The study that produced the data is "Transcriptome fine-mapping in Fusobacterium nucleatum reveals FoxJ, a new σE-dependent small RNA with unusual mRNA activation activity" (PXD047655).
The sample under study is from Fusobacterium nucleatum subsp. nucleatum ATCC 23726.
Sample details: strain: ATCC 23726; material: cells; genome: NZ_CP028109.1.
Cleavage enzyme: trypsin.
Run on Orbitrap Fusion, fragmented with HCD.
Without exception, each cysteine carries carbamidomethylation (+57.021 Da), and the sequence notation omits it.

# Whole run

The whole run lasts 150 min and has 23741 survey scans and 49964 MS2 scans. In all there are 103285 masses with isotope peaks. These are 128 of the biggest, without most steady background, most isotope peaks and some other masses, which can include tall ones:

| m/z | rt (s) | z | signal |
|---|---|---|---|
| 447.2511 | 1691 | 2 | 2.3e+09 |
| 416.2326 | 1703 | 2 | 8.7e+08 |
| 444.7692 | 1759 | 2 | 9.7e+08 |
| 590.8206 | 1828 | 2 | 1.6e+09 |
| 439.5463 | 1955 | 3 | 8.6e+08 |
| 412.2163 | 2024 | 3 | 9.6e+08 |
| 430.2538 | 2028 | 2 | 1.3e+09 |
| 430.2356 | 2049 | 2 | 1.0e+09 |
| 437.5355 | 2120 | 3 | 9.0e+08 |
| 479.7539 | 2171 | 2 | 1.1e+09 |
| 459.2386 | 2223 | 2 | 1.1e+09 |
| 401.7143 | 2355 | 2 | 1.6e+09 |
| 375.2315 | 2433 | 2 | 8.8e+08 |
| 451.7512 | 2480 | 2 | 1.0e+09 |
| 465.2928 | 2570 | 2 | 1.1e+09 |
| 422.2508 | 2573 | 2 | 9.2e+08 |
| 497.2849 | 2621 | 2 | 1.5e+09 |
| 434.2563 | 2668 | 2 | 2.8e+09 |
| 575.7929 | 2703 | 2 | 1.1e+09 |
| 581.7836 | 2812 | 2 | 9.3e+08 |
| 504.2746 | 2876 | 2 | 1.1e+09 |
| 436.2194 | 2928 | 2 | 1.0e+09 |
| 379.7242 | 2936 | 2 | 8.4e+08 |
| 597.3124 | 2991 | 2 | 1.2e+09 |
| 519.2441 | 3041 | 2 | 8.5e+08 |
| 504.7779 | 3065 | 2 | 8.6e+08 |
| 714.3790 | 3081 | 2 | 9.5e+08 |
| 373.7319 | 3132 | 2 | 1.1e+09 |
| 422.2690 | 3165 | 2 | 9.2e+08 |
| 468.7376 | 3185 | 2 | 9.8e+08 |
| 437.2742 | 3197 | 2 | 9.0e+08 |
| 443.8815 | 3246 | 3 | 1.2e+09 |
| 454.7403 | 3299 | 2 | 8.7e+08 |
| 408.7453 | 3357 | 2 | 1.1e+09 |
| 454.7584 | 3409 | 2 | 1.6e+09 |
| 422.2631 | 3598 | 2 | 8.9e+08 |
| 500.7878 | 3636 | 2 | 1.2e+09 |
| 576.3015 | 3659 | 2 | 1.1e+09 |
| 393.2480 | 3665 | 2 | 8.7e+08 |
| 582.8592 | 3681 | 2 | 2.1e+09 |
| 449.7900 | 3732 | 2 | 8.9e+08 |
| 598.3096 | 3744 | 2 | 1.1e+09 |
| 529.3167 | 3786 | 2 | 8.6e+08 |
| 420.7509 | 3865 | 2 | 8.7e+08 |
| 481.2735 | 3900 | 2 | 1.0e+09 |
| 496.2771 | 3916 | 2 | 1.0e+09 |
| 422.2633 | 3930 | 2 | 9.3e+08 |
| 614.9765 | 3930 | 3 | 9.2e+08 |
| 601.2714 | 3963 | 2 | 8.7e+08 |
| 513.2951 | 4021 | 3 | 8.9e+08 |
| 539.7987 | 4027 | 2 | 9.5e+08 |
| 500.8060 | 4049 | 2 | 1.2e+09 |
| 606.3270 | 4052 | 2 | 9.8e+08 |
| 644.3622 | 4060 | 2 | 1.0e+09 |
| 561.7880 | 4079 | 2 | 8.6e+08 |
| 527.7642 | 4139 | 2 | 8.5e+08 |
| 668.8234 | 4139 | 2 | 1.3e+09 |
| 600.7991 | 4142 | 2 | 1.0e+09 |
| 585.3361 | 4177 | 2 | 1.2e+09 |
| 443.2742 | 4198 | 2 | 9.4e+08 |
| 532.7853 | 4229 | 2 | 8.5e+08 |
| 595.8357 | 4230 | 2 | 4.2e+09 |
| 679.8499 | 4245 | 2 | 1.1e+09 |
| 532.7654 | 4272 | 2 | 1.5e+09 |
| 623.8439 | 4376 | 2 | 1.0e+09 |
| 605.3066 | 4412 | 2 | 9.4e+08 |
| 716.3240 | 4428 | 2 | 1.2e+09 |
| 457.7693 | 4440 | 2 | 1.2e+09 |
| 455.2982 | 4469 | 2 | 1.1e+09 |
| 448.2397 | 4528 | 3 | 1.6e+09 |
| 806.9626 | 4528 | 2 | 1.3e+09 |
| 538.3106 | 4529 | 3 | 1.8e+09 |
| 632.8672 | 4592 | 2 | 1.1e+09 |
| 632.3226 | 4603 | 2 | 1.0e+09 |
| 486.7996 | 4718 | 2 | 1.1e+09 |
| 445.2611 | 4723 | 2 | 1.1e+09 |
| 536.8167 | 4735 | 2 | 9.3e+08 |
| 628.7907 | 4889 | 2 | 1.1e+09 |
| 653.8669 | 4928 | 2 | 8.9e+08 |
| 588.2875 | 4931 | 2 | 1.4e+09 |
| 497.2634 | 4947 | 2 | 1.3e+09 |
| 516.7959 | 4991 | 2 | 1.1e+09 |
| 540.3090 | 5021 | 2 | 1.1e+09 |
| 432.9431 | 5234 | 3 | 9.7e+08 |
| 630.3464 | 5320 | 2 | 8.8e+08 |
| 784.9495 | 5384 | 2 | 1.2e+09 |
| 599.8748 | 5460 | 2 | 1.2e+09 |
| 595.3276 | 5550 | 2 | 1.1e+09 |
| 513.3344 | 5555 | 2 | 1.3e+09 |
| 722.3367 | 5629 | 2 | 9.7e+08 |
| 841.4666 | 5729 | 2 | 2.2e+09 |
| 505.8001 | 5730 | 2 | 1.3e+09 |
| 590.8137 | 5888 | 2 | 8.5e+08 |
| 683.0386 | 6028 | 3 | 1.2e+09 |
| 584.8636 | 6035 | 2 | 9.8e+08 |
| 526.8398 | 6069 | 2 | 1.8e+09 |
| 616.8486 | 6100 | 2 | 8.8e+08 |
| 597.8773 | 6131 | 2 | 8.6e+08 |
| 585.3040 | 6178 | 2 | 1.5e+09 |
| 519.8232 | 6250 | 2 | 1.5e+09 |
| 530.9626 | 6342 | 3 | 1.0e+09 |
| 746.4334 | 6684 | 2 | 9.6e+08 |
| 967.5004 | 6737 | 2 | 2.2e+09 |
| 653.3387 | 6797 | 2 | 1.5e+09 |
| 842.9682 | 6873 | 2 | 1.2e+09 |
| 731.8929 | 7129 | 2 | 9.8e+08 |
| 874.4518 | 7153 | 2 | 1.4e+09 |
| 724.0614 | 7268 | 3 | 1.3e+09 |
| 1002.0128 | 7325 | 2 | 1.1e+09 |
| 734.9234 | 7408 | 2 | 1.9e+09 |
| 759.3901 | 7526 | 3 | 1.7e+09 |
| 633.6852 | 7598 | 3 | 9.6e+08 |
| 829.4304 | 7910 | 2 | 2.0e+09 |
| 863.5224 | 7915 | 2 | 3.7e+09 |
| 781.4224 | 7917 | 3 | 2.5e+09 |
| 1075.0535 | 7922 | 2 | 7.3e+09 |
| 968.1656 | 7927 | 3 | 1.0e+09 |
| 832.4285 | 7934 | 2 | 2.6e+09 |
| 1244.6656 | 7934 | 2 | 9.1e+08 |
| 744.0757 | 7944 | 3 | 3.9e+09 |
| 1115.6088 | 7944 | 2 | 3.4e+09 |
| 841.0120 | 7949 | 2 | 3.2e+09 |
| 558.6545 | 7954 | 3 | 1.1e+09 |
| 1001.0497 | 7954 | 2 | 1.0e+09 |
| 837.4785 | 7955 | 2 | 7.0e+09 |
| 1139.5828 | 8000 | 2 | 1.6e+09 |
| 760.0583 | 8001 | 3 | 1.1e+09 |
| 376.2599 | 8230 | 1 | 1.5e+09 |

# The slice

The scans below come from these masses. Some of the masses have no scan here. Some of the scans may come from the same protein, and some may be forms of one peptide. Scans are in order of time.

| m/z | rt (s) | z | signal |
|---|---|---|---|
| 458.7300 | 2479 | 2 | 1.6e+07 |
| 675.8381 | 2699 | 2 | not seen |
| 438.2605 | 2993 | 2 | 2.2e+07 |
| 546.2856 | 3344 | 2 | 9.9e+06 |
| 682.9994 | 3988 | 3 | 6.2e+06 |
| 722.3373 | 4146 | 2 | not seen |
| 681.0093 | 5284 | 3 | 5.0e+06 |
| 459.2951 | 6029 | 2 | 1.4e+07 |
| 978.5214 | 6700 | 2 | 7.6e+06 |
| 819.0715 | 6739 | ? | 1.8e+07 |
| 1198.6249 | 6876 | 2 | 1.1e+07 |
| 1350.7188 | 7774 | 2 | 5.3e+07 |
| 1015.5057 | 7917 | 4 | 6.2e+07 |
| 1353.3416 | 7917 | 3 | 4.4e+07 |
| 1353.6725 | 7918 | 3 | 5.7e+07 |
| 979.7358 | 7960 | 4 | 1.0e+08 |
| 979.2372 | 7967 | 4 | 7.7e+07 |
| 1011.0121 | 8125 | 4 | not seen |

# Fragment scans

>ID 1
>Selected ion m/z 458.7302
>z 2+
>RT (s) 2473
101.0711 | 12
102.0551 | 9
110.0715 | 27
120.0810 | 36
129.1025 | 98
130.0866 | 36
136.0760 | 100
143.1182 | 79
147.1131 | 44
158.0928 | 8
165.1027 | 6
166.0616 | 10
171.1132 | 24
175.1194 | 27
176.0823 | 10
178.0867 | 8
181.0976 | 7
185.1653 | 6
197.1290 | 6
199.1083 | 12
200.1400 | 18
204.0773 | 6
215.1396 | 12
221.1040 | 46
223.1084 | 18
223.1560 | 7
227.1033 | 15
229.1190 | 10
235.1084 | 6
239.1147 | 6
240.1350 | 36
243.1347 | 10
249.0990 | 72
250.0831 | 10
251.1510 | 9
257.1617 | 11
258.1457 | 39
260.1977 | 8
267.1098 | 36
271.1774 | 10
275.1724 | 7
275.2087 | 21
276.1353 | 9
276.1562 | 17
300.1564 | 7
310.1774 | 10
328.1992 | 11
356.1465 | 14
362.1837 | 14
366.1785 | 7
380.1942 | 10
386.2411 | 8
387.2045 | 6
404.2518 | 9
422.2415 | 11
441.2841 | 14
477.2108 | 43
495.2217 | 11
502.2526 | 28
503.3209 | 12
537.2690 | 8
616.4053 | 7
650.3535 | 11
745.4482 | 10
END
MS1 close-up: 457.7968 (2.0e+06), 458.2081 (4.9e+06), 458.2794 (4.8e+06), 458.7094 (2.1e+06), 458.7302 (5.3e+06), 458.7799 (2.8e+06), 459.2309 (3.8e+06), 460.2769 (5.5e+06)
Leading candidate: EHLDFQK, 0.99
Peaks accounted for:
| m/z | ion |
|---|---|
| 101.07 | Q immonium |
| 102.06 | a1+ |
| 110.07 | H immonium |
| 120.08 | F immonium |
| 129.10 | y1-H2O+ |
| 130.09 | y1-NH3+ |
| 147.11 | y1+ |
| 239.11 | a2+ |
| 249.10 | b2-H2O+ |
| 257.16 | y2-H2O+ |
| 258.15 | y2-NH3+ |
| 267.11 | b2+ |
| 275.17 | y2+ |
| 362.18 | b3-H2O+ |
| 366.18 | int(HLD) |
| 380.19 | b3+ |
| 422.24 | y3+ |
| 477.21 | b4-H2O+ |
| 495.22 | b4+ |
| 537.27 | y4+ |
| 650.35 | y5+ |

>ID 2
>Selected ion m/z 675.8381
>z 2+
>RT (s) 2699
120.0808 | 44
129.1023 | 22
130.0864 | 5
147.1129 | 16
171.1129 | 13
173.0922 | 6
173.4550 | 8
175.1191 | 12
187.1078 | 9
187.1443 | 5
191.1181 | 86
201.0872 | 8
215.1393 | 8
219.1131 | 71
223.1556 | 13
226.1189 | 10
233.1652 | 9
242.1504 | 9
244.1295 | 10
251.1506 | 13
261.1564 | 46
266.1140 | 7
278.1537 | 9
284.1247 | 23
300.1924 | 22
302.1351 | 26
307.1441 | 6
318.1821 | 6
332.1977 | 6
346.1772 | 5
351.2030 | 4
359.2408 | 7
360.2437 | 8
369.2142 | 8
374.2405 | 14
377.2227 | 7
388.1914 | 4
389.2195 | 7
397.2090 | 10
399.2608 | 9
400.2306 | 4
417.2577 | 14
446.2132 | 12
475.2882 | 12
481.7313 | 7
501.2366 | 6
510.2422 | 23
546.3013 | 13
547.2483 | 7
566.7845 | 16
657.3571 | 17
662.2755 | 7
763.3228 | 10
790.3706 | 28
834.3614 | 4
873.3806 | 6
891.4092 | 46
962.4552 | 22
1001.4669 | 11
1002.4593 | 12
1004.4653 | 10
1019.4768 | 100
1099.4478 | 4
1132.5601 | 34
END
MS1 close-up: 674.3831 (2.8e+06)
Leading candidate: AFLGATDEENRK, 0.99
Peaks accounted for:
| m/z | ion |
|---|---|
| 120.08 | F immonium |
| 129.10 | y1-H2O+ |
| 130.09 | y1-NH3+ |
| 147.11 | y1+ |
| 171.11 | int(LG) |
| 173.09 | int(AT) |
| 191.12 | a2+ |
| 219.11 | b2+ |
| 242.15 | int(LGA) |
| 318.18 | int(FLG) |
| 332.20 | b3+ |
| 389.22 | b4+ |
| 400.23 | y3-NH3+ |
| 417.26 | y3+ |
| 446.21 | y7++ |
| 481.73 | y8++ |
| 501.24 | y9-H2O++ |
| 510.24 | y9++ |
| 546.30 | y4+ |
| 566.78 | y10++ |
| 790.37 | y6+ |
| 962.46 | y8+ |
| 1001.47 | y9-H2O+ |
| 1002.46 | y9-NH3+ |
| 1019.48 | y9+ |
| 1132.56 | y10+ |

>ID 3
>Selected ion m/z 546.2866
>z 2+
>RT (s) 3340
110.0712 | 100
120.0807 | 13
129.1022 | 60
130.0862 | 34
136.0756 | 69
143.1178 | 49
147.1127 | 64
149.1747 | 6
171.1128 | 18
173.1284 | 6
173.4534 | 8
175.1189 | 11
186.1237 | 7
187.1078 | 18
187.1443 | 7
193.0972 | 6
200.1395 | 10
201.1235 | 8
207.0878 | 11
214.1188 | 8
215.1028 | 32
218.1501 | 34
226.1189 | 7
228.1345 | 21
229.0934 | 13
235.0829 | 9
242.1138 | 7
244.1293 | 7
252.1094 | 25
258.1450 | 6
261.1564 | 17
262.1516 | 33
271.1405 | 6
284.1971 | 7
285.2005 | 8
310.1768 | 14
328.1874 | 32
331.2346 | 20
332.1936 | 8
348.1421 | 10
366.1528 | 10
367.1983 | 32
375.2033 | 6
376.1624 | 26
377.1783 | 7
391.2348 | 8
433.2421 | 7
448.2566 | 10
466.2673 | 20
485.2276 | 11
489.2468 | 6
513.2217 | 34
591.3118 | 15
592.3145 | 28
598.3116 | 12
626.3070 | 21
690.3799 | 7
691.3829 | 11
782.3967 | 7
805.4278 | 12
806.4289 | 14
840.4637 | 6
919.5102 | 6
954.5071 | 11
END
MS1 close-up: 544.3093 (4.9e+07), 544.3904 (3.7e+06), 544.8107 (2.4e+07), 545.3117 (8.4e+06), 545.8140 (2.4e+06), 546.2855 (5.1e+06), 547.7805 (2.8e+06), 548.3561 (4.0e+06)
Leading candidate: HNNFIVGYK, 0.99
Peaks accounted for:
| m/z | ion |
|---|---|
| 110.07 | H immonium |
| 120.08 | F immonium |
| 129.10 | y1-H2O+ |
| 130.09 | y1-NH3+ |
| 136.08 | Y immonium |
| 147.11 | y1+ |
| 229.09 | int(NN) |
| 235.08 | b2-NH3+ |
| 252.11 | b2+ |
| 310.18 | y2+ |
| 348.14 | b3-H2O+ |
| 366.15 | b3+ |
| 367.20 | y3+ |
| 375.20 | int(NFI) |
| 376.16 | int(NNF) |
| 433.24 | int(IVGY) |
| 448.26 | y4-H2O+ |
| 466.27 | y4+ |
| 485.23 | a4+ |
| 489.25 | int(NNFI) |
| 513.22 | b4+ |
| 598.31 | a5+ |
| 626.31 | b5+ |
| 782.40 | b7+ |
| 840.46 | y7+ |
| 954.51 | y8+ |

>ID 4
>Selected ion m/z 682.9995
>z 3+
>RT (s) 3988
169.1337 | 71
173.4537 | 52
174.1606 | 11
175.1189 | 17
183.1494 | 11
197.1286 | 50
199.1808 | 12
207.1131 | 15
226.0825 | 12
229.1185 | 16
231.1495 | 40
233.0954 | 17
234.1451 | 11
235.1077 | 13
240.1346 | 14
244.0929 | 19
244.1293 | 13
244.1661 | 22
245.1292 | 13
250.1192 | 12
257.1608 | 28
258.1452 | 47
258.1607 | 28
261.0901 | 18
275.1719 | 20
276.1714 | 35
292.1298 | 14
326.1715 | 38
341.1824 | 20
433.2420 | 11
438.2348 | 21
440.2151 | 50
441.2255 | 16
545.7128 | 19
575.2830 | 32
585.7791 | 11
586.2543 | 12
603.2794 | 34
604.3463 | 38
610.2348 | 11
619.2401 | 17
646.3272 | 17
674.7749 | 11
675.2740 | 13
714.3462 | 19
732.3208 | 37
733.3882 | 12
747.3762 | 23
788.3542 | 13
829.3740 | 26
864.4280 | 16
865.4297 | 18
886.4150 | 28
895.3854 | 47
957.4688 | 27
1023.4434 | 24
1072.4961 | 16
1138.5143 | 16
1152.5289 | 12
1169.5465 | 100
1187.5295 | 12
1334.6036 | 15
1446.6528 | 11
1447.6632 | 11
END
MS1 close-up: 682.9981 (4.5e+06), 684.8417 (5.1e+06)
Leading candidate: KFPVENYPDKDEFYQK, 0.99
Peaks accounted for:
| m/z | ion |
|---|---|
| 257.16 | y2-H2O+ |
| 258.15 | y2-NH3+ |
| 258.16 | b2-H2O+ |
| 275.17 | y2+ |
| 276.17 | b2+ |
| 326.17 | int(PVE) |
| 341.18 | int(PDK) |
| 438.23 | y3+ |
| 440.22 | int(PVEN) |
| 603.28 | int(PVENY) |
| 714.35 | y5+ |
| 732.32 | int(PDKDEF) |
| 788.35 | y12++ |
| 829.37 | y6+ |
| 886.42 | y14++ |
| 957.47 | y7+ |
| 1072.50 | y8+ |
| 1152.53 | y9-NH3+ |
| 1169.55 | y9+ |
| 1446.65 | y11+ |
| 1447.66 | y11+ isotope |

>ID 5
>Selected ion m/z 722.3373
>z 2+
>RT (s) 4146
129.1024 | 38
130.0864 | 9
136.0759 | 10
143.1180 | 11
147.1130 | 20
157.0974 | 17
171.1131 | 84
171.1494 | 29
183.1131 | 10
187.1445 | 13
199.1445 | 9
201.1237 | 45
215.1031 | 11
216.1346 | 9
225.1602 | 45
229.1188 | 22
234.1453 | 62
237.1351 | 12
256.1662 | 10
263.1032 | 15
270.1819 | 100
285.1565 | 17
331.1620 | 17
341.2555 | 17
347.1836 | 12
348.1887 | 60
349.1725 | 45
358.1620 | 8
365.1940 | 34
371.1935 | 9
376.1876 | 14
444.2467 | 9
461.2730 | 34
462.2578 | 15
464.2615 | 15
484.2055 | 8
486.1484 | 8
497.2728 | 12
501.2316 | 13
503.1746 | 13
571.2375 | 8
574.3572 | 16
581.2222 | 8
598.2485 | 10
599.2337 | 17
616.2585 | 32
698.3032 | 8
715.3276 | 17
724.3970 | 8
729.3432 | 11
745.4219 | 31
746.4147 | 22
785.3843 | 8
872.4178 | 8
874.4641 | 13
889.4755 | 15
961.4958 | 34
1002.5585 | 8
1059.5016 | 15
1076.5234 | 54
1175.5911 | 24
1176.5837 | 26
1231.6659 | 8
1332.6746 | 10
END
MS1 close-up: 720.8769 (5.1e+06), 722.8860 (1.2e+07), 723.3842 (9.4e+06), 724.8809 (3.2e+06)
Leading candidate: DLEVDSPYNTYK, 0.90
Peaks accounted for:
| m/z | ion |
|---|---|
| 129.10 | y1-H2O+ |
| 130.09 | y1-NH3+ |
| 136.08 | Y immonium |
| 147.11 | y1+ |
| 201.12 | a2+ |
| 229.12 | b2+ |
| 358.16 | b3+ |
| 785.38 | y6+ |
| 872.42 | y7+ |
Apparently also in the isolation window: IGVVDSEGNLINSK, charge 2, m/z 722.89; its peaks: b2+ 171.11, y2+ 234.15, b3+ 270.18, y3+ 348.19, y4+ 461.27, y5+ 574.36, y7+ 745.42, y8+ 874.46, y9+ 961.50, y10+ 1076.52, y11+ 1175.59

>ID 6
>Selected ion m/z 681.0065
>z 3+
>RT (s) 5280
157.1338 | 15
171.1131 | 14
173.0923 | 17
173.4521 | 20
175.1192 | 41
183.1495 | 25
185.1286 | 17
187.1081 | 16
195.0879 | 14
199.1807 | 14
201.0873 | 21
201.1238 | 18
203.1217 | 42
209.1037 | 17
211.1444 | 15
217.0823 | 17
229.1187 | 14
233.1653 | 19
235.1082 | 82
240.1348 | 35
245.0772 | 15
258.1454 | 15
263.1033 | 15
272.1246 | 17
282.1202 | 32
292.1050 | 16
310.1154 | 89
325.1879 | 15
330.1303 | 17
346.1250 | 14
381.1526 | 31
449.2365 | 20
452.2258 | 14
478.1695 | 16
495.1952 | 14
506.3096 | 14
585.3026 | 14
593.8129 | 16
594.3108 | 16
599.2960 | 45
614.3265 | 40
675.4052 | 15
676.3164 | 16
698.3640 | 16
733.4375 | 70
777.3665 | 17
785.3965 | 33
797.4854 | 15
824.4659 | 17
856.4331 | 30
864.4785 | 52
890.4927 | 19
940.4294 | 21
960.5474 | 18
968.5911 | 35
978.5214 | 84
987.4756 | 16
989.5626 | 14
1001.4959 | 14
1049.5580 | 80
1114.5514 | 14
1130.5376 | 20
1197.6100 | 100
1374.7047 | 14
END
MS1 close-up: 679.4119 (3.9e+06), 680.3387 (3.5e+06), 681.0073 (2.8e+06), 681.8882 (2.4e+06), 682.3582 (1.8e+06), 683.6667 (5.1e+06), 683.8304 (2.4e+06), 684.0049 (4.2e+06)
Leading candidate: EAAVESEKPLMASVFYNR, 0.50; alternatively EAAVESEKPIMASVFYNR, 0.50
Peaks accounted for (best match):
| m/z | ion |
|---|---|
| 173.09 | a2+ |
| 175.12 | y1+ |
| 201.09 | b2+ |
| 240.13 | int(ASV-H2O) |
| 258.15 | int(ASV) |
| 272.12 | b3+ |
| 346.13 | int(ESE) |
| 452.23 | y3+ |
| 599.30 | y4+ |
| 698.36 | y5+ |
| 785.40 | y6+ |
| 856.43 | y7+ |
| 987.48 | y8+ |
| 1197.61 | y10+ |
Apparently also in the isolation window: DGHANMGGILAFR, charge 2, m/z 679.84; its peaks: b3+ 310.12, b4+ 381.15, b5+ 495.20, y4+ 506.31, y7+ 733.44, y8+ 864.48, y9+ 978.52, y10+ 1049.56

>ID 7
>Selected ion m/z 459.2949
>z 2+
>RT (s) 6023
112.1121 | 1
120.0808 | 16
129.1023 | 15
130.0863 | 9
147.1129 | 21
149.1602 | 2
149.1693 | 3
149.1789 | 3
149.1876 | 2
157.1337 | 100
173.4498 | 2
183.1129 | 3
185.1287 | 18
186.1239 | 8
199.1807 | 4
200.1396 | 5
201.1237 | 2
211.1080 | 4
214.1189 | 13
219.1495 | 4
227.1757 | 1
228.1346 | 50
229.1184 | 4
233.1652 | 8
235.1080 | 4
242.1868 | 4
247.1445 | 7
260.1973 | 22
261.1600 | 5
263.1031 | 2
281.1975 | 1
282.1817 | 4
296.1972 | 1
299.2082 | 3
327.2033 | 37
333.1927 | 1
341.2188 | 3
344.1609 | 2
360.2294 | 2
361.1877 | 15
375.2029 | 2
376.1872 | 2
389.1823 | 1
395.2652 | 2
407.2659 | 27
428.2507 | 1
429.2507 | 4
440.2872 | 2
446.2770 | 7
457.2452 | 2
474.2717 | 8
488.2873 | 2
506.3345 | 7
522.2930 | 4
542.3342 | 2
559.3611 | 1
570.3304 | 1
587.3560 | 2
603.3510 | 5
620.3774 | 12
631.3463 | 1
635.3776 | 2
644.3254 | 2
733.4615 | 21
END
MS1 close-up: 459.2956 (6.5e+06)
Leading candidate: AILNVFLK, 0.99
Peaks accounted for:
| m/z | ion |
|---|---|
| 120.08 | F immonium |
| 129.10 | y1-H2O+ |
| 130.09 | y1-NH3+ |
| 147.11 | y1+ |
| 157.13 | a2+ |
| 185.13 | b2+ |
| 186.12 | int(NV-CO) |
| 199.18 | int(IL-CO) |
| 200.14 | int(LN-CO) |
| 214.12 | int(NV) |
| 219.15 | int(VF-CO) |
| 227.18 | int(IL) |
| 228.13 | int(LN) |
| 233.17 | int(FL-CO) |
| 242.19 | y2-H2O+ |
| 247.14 | int(VF) |
| 260.20 | y2+ |
| 261.16 | int(FL) |
| 327.20 | int(LNV) |
| 341.22 | int(ILN) |
| 360.23 | int(VFL) |
| 361.19 | int(NVF) |
| 407.27 | y3+ |
| 440.29 | int(ILNV) |
| 474.27 | int(LNVF) |
| 506.33 | y4+ |
| 603.35 | y5-NH3+ |
| 620.38 | y5+ |
| 733.46 | y6+ |

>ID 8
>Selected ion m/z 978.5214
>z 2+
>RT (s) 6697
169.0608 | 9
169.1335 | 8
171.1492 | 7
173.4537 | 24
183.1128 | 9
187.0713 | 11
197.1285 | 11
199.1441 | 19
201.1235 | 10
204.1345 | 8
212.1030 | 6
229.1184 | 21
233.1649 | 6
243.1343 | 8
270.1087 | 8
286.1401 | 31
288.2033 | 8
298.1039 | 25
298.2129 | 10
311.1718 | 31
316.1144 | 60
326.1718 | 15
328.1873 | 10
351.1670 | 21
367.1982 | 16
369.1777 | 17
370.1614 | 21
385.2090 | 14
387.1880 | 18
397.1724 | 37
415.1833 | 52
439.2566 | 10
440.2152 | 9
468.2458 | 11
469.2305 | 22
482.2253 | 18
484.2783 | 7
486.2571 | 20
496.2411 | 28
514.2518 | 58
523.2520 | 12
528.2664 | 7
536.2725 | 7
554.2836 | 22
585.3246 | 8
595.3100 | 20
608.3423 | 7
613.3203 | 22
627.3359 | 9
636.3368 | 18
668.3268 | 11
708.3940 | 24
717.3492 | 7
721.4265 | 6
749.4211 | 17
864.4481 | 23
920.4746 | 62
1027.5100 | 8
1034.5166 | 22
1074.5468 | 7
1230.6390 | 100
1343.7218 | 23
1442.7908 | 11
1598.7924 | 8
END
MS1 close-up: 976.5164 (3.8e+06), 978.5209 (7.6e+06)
Leading candidate: EGEVVVIPVNPDLLDYGK, 0.99
Peaks accounted for:
| m/z | ion |
|---|---|
| 169.06 | b2-H2O+ |
| 169.13 | int(PV-CO) |
| 171.15 | int(VV-CO) |
| 187.07 | b2+ |
| 197.13 | int(PV) |
| 199.14 | int(VV) |
| 201.12 | int(EV-CO) |
| 204.13 | y2+ |
| 212.10 | int(NP) |
| 229.12 | int(EV) |
| 286.14 | int(GEV) |
| 298.10 | b3-H2O+ |
| 298.21 | int(VVV) |
| 311.17 | int(PVN) |
| 316.11 | b3+ |
| 326.17 | int(PDL) |
| 328.19 | int(EVV) |
| 367.20 | y3+ |
| 385.21 | int(GEVV) |
| 387.19 | a4+ |
| 397.17 | b4-H2O+ |
| 415.18 | b4+ |
| 439.26 | int(PDLL) |
| 440.22 | int(NPDL) |
| 482.23 | y4+ |
| 486.26 | a5+ |
| 496.24 | b5-H2O+ |
| 514.25 | b5+ |
| 523.25 | int(PVNPD) |
| 554.28 | int(PDLLD) |
| 585.32 | a6+ |
| 595.31 | y5+ |
| 613.32 | b6+ |
| 636.34 | int(PVNPDL) |
| 708.39 | y6+ |
| 717.35 | int(PDLLDY) |
| 920.47 | y8+ |
| 1034.52 | y9+ |
| 1230.64 | y11+ |
| 1343.72 | y12+ |
| 1442.79 | y13+ |

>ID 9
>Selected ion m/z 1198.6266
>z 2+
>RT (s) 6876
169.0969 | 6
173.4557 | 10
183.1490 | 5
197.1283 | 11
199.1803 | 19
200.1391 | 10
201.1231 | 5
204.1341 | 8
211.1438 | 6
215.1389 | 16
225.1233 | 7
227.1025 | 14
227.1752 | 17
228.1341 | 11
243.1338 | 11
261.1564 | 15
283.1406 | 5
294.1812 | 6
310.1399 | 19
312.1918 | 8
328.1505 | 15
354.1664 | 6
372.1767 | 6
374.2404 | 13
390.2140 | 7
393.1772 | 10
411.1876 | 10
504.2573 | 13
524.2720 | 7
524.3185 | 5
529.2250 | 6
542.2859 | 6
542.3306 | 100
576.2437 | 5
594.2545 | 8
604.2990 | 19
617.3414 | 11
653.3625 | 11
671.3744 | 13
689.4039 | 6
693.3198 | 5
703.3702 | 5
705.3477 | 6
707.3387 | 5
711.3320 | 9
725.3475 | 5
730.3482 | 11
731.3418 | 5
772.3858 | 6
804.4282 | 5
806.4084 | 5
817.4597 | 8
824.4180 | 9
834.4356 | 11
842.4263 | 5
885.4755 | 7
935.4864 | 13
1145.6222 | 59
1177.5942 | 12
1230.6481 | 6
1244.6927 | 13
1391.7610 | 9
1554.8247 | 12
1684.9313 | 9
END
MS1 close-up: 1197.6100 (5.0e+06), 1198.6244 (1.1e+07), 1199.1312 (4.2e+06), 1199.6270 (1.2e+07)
Leading candidate: VSNPETTLYFVPITYEPALGGK, 0.99
Peaks accounted for:
| m/z | ion |
|---|---|
| 169.10 | b2-H2O+ |
| 183.15 | int(PI-CO) |
| 197.13 | int(VP) |
| 204.13 | y2+ |
| 211.14 | int(PI) |
| 215.14 | int(TL) |
| 227.10 | int(PE) |
| 228.13 | int(LGG) |
| 261.16 | y3+ |
| 283.14 | b3-H2O+ |
| 294.18 | int(PIT-H2O) |
| 310.14 | int(PET-H2O) |
| 312.19 | int(PIT) |
| 328.15 | int(PET) |
| 374.24 | y4+ |
| 542.29 | int(PETTL) |
| 542.33 | y6+ |
| 604.30 | int(PITYE) |
| 653.36 | y7-H2O+ |
| 671.37 | y7+ |
| 705.35 | int(PETTLY) |
| 711.33 | b7-H2O+ |
| 824.42 | b8-H2O+ |
| 834.44 | y8+ |
| 842.43 | b8+ |
| 935.49 | y9+ |
| 1145.62 | y11+ |
| 1244.69 | y12+ |
| 1391.76 | y13+ |
| 1554.82 | y14+ |

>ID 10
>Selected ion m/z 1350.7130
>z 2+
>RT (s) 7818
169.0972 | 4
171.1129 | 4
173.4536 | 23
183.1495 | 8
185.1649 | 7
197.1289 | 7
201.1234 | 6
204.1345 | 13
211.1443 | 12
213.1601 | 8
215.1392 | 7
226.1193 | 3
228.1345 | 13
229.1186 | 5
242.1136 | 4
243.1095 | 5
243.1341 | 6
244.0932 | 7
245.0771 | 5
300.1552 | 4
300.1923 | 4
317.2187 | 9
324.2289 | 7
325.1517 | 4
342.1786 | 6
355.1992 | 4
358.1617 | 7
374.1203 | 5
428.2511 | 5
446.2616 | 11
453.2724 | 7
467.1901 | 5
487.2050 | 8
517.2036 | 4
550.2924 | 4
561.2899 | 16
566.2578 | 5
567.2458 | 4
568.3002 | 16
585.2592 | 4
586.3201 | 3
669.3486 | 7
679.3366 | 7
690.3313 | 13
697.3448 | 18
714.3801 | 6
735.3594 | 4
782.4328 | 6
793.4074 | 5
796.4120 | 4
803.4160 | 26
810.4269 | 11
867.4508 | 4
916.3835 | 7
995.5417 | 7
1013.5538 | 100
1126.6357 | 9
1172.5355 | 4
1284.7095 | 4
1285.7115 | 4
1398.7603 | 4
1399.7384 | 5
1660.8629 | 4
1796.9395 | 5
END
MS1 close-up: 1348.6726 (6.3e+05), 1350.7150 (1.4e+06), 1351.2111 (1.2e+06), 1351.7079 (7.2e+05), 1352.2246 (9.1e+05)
Leading candidate: no peptide assigned

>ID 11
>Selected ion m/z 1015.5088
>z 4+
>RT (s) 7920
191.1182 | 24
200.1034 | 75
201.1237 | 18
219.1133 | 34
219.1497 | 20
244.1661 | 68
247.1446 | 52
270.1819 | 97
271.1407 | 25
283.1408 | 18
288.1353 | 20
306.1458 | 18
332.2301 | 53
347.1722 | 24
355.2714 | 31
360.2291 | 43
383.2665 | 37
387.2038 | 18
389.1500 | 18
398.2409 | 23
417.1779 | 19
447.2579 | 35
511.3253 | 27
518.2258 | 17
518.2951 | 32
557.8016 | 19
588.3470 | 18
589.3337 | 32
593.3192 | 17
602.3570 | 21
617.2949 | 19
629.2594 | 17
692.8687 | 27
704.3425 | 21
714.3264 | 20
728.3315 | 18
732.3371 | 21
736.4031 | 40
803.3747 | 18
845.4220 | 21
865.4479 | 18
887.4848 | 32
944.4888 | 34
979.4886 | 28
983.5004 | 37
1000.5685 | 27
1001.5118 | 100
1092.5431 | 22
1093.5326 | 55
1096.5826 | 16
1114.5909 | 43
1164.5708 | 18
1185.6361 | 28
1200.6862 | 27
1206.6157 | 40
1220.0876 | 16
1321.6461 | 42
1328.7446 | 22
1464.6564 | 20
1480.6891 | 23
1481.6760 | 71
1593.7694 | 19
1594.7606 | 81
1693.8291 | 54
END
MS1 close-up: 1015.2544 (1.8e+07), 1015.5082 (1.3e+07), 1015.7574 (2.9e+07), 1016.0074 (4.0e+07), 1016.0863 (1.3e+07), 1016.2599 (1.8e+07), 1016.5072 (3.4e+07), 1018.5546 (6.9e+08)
Leading candidate: VGIIGAGTM[Oxidation]GAGIAQAFAQTEGFTVVLCDINNEFAAN[Deamidated]GKK picked at isotope +1, 0.90
Peaks accounted for:
| m/z | ion |
|---|---|
| 191.12 | int(AF-CO) |
| 200.10 | int(AQ) |
| 201.12 | int(TV) |
| 219.11 | int(AF) |
| 270.18 | b3+ |
| 271.14 | int(AQA) |
| 288.14 | int(GFT-H2O) |
| 306.15 | int(GFT) |
| 332.23 | y3+ |
| 347.17 | int(QAF) |
| 355.27 | a4+ |
| 383.27 | b4+ |
| 389.15 | int(LCD) |
| 447.26 | y4+ |
| 511.33 | b6+ |
| 518.30 | y5+ |
| 589.33 | y6+ |
| 732.34 | y13-H2O++ |
| 736.40 | y7+ |
| 865.45 | y8+ |
| 944.49 | b11+ |
| 979.49 | y9+ |
| 983.50 | b12-H2O+ |
| 1001.51 | b12+ |
| 1093.53 | y10+ |
| 1096.58 | b13-H2O+ |
| 1114.59 | b13+ |
| 1164.57 | y21++ |
| 1185.64 | b14+ |
| 1206.62 | y11+ |
| 1220.09 | y22-NH3++ |
| 1321.65 | y12+ |
| 1464.66 | y13-NH3+ |
| 1481.68 | y13+ |
| 1594.76 | y14+ |
| 1693.83 | y15+ |

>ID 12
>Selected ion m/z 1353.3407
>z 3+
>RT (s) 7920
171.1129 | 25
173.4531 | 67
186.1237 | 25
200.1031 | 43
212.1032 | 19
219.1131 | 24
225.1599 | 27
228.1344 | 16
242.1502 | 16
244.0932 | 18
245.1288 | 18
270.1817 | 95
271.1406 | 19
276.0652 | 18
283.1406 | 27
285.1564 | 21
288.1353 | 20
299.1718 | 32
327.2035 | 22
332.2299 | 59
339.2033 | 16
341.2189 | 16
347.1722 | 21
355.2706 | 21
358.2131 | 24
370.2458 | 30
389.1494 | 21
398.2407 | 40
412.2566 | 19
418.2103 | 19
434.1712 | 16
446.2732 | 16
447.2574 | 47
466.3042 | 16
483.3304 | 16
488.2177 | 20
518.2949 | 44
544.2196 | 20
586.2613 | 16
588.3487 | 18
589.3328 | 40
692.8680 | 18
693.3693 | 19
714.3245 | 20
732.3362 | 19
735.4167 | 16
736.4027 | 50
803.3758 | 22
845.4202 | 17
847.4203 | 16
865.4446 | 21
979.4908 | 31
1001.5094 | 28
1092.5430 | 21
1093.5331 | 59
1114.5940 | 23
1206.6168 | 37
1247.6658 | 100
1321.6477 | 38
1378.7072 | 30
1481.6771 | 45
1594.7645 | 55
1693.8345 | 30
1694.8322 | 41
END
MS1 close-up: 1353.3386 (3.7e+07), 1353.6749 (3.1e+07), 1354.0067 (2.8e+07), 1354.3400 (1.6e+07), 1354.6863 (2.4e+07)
Leading candidate: VGIIGAGTM[Oxidation]GAGIAQAFAQTEGFTVVLCDINNEFAAN[Deamidated]GKK, 0.30
Peaks accounted for:
| m/z | ion |
|---|---|
| 242.15 | int(IGA) |
| 244.09 | int(AN[Deamidated]G) |
| 270.18 | b3+ |
| 271.14 | int(AQA) |
| 299.17 | int(IGAG) |
| 332.23 | y3+ |
| 341.22 | int(GIIG) |
| 347.17 | int(QAF) |
| 389.15 | int(LCD) |
| 418.21 | int(AQAF) |
| 447.26 | y4+ |
| 488.22 | int(VLCD) |
| 518.29 | y5+ |
| 589.33 | y6+ |
| 732.34 | y13-H2O++ |
| 736.40 | y7+ |
| 847.42 | y15++ |
| 865.44 | y8+ |
| 979.49 | y9+ |
| 1001.51 | b12+ |
| 1093.53 | y10+ |
| 1114.59 | b13+ |
| 1206.62 | y11+ |
| 1321.65 | y12+ |
| 1481.68 | y13+ |
| 1594.76 | y14+ |
| 1693.83 | y15+ |
| 1694.83 | y15+ isotope |

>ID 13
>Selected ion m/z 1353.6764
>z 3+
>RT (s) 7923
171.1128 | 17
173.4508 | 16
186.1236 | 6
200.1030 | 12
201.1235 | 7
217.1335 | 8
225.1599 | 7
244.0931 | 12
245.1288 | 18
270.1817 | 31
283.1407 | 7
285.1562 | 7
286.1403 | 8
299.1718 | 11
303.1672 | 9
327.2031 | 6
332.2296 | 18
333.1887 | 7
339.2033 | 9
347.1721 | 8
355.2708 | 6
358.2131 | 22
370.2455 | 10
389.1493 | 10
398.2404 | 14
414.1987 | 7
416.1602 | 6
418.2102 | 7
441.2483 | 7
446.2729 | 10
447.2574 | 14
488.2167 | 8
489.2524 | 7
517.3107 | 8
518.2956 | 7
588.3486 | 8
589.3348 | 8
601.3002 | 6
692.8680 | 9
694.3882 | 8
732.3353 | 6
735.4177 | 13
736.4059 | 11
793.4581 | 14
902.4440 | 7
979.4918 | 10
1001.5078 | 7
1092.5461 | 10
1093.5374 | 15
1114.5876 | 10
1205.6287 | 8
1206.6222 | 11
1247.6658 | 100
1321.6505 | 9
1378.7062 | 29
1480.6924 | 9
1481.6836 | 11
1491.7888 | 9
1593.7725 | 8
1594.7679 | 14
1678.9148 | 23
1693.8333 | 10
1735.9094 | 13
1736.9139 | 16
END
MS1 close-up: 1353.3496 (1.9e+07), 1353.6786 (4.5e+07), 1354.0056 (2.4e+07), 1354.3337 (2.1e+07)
Leading candidate: VGIIGAGTM[Oxidation]GAGIAQAFAQTEGFTVVLCDINNEFAAN[Deamidated]GKK picked at isotope +1, 0.60; alternatively VGIIGAGTM[Oxidation]GAGIAQAFAQTEGFTVVLCDINN[Deamidated]EFAANGKK picked at isotope +1, 0.25
Peaks accounted for (best match):
| m/z | ion |
|---|---|
| 244.09 | int(AN[Deamidated]G) |
| 270.18 | b3+ |
| 299.17 | int(IGAG) |
| 332.23 | y3+ |
| 347.17 | int(QAF) |
| 389.15 | int(LCD) |
| 418.21 | int(AQAF) |
| 447.26 | y4+ |
| 518.30 | y5+ |
| 589.33 | y6+ |
| 732.34 | y13-H2O++ |
| 736.41 | y7+ |
| 979.49 | y9+ |
| 1001.51 | b12+ |
| 1093.54 | y10+ |
| 1114.59 | b13+ |
| 1206.62 | y11+ |
| 1321.65 | y12+ |
| 1481.68 | y13+ |
| 1594.77 | y14+ |
| 1693.83 | y15+ |

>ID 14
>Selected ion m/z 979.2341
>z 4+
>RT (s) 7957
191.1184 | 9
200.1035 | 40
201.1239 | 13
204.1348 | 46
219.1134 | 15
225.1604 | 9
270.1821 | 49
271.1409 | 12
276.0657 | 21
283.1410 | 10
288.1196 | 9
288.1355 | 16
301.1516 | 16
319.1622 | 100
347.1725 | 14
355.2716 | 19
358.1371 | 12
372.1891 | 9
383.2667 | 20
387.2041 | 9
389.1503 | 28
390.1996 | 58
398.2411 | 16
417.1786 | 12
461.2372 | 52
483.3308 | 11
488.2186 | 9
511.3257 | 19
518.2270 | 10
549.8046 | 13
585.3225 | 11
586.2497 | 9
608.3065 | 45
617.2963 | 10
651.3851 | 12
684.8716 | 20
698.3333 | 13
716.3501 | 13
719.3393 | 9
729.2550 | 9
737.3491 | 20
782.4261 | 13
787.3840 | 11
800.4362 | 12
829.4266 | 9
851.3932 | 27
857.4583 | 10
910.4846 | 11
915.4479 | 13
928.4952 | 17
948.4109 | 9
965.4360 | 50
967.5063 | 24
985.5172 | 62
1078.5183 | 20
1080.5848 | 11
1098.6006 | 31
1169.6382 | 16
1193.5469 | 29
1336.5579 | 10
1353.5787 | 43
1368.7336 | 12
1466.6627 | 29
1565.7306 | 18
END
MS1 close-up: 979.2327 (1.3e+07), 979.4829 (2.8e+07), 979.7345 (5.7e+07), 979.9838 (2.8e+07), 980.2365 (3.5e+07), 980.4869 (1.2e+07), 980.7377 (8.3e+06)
Leading candidate: VGIIGAGTMGAGIAQAFAQTEGFTVVLCDINNEFAAN[Deamidated]GK, 0.99
Peaks accounted for:
| m/z | ion |
|---|---|
| 191.12 | int(AF-CO) |
| 200.10 | int(AQ) |
| 201.12 | int(TV) |
| 204.13 | y2+ |
| 219.11 | int(AF) |
| 270.18 | b3+ |
| 271.14 | int(AQA) |
| 276.07 | int(CD) |
| 288.12 | int(TEG) |
| 301.15 | y3-H2O+ |
| 319.16 | y3+ |
| 347.17 | int(QAF) |
| 355.27 | a4+ |
| 358.14 | int(NNE) |
| 372.19 | y4-H2O+ |
| 383.27 | b4+ |
| 389.15 | int(LCD) |
| 390.20 | y4+ |
| 461.24 | y5+ |
| 483.33 | a6+ |
| 488.22 | int(VLCD) |
| 511.33 | b6+ |
| 608.31 | y6+ |
| 651.39 | b8-H2O+ |
| 719.34 | y7-H2O+ |
| 737.35 | y7+ |
| 782.43 | b9-H2O+ |
| 800.44 | b9+ |
| 851.39 | y8+ |
| 857.46 | b10+ |
| 910.48 | b11-H2O+ |
| 928.50 | b11+ |
| 948.41 | y9-NH3+ |
| 965.44 | y9+ |
| 967.51 | b12-H2O+ |
| 985.52 | b12+ |
| 1078.52 | y10+ |
| 1080.58 | b13-H2O+ |
| 1098.60 | b13+ |
| 1169.64 | b14+ |
| 1193.55 | y11+ |
| 1336.56 | y12-NH3+ |
| 1353.58 | y12+ |
| 1368.73 | b16+ |
| 1466.66 | y13+ |
| 1565.73 | y14+ |

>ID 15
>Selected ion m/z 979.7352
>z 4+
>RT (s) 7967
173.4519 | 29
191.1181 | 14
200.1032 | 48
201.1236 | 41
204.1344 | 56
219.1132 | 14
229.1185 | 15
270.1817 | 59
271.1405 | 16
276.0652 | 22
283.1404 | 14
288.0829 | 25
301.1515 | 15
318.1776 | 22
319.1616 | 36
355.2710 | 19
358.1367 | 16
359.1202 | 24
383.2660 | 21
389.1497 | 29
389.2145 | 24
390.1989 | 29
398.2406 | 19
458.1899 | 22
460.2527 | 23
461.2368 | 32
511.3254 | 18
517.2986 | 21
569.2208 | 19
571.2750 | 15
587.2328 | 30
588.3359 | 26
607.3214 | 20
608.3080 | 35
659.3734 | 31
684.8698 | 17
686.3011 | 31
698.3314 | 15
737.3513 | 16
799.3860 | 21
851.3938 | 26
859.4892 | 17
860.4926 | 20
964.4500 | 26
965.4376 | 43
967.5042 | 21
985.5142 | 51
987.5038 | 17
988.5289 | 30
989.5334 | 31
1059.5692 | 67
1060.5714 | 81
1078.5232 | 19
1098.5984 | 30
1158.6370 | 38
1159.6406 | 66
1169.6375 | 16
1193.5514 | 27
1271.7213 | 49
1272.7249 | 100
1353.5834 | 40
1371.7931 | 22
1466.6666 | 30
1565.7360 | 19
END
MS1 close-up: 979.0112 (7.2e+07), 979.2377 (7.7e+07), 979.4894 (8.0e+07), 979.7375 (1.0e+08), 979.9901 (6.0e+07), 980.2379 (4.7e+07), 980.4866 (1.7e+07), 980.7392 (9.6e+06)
Leading candidate: VGIIGAGTMGAGIAQAFAQTEGFTVVLCDINNEFAAN[Deamidated]GK picked at isotope +2, 0.85
Peaks accounted for:
| m/z | ion |
|---|---|
| 204.13 | y2+ |
| 270.18 | b3+ |
| 271.14 | int(AQA) |
| 301.15 | y3-H2O+ |
| 319.16 | y3+ |
| 355.27 | a4+ |
| 358.14 | int(NNE) |
| 383.27 | b4+ |
| 389.15 | int(LCD) |
| 390.20 | y4+ |
| 461.24 | y5+ |
| 511.33 | b6+ |
| 608.31 | y6+ |
| 737.35 | y7+ |
| 851.39 | y8+ |
| 965.44 | y9+ |
| 967.50 | b12-H2O+ |
| 985.51 | b12+ |
| 1078.52 | y10+ |
| 1098.60 | b13+ |
| 1169.64 | b14+ |
| 1193.55 | y11+ |
| 1353.58 | y12+ |
| 1466.67 | y13+ |
| 1565.74 | y14+ |

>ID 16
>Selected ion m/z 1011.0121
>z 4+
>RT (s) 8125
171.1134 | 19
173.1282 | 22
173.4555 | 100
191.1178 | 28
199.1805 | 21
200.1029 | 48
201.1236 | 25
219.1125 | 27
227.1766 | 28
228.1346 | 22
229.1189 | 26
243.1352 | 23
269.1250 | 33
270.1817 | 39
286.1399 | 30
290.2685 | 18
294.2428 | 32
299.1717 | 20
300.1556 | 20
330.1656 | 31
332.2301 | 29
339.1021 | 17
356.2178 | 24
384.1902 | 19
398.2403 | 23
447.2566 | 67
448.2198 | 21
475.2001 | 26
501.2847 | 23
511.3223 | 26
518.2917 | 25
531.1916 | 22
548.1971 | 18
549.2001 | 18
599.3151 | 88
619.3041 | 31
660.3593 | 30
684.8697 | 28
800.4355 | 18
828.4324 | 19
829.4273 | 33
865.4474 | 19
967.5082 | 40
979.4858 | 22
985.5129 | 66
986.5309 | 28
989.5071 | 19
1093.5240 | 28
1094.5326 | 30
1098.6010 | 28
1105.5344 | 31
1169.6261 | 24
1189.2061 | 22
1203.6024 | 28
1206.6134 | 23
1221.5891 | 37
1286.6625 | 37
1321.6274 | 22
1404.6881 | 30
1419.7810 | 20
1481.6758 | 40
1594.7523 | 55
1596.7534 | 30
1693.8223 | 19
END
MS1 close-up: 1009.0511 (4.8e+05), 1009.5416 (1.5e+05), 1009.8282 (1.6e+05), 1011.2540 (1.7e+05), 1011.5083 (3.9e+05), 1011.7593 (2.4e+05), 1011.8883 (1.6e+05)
Relative to scan 14, the neutral mass is about 127.11 Da heavier. Shared peaks include that scan's b3+, b6+, b9+, b12+, b13+ and b14+.
Leading candidate: VGIIGAGTMGAGIAQAFAQTEGFTVVLCDINNEFAANGKK, 0.60
Peaks accounted for:
| m/z | ion |
|---|---|
| 270.18 | b3+ |
| 332.23 | y3+ |
| 511.32 | b6+ |
| 800.44 | b9+ |
| 967.51 | b12-H2O+ |
| 985.51 | b12+ |
| 1098.60 | b13+ |
| 1169.63 | b14+ |

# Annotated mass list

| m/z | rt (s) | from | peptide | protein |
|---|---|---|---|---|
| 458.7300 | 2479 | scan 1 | EHLDFQK | mltG |
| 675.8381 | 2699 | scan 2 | AFLGATDEENRK | Uncharacterized protein (D5RDN8) |
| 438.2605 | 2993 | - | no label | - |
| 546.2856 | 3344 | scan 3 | HNNFIVGYK | Uncharacterized protein (D5RDN8) |
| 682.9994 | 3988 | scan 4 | KFPVENYPDKDEFYQK | mltG |
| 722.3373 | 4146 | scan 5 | DLEVDSPYNTYK | mltG |
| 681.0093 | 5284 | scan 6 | EAAVESEKPLMASVFYNR (I or L uncertain) | mltG |
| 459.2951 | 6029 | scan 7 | AILNVFLK | mltG |
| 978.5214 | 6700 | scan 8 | EGEVVVIPVNPDLLDYGK | Uncharacterized protein (D5RDN8) |
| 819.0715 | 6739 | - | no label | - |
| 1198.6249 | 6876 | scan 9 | VSNPETTLYFVPITYEPALGGK | Uncharacterized protein (D5RDN8) |
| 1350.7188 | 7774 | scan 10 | no label | - |
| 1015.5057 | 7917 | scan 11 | VGIIGAGTM[Oxidation]GAGIAQAFAQTEGFTVVLCDINNEFAAN[Deamidated]GKK picked at isotope +1 | hbd |
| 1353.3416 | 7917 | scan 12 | VGIIGAGTM[Oxidation]GAGIAQAFAQTEGFTVVLCDINNEFAAN[Deamidated]GKK (only a guess) | hbd, if the peptide is right |
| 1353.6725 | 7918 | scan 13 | VGIIGAGTM[Oxidation]GAGIAQAFAQTEGFTVVLCDINNEFAAN[Deamidated]GKK picked at isotope +1 (uncertain) | hbd |
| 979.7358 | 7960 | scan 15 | VGIIGAGTMGAGIAQAFAQTEGFTVVLCDINNEFAAN[Deamidated]GK picked at isotope +2 | hbd |
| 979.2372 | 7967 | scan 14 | VGIIGAGTMGAGIAQAFAQTEGFTVVLCDINNEFAAN[Deamidated]GK | hbd |
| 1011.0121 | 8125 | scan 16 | VGIIGAGTMGAGIAQAFAQTEGFTVVLCDINNEFAANGKK (uncertain) | hbd, if the peptide is right |

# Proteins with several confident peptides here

- Scans 1, 4, 5, 6 and 7: 5 peptides of Endolytic murein transglycosylase (mltG, D5RDE2). These scans cover residues 162-169, 174-189, 199-216, 244-255 and 302-308 of its 310 residues.
- Scans 2, 3, 8 and 9: 4 peptides of Uncharacterized protein (HMPREF0397_1323, D5RDN8). These scans cover residues 10-21, 61-87 and 108-129 of its 154 residues.
- Scans 11, 13, 14 and 15: 2 peptides of 3-hydroxyacyl-CoA dehydrogenase, NAD binding domain protein (hbd, D5RAC0). These scans cover residues 3-42 of its 279 residues. Scans 12 and 16 may belong here too.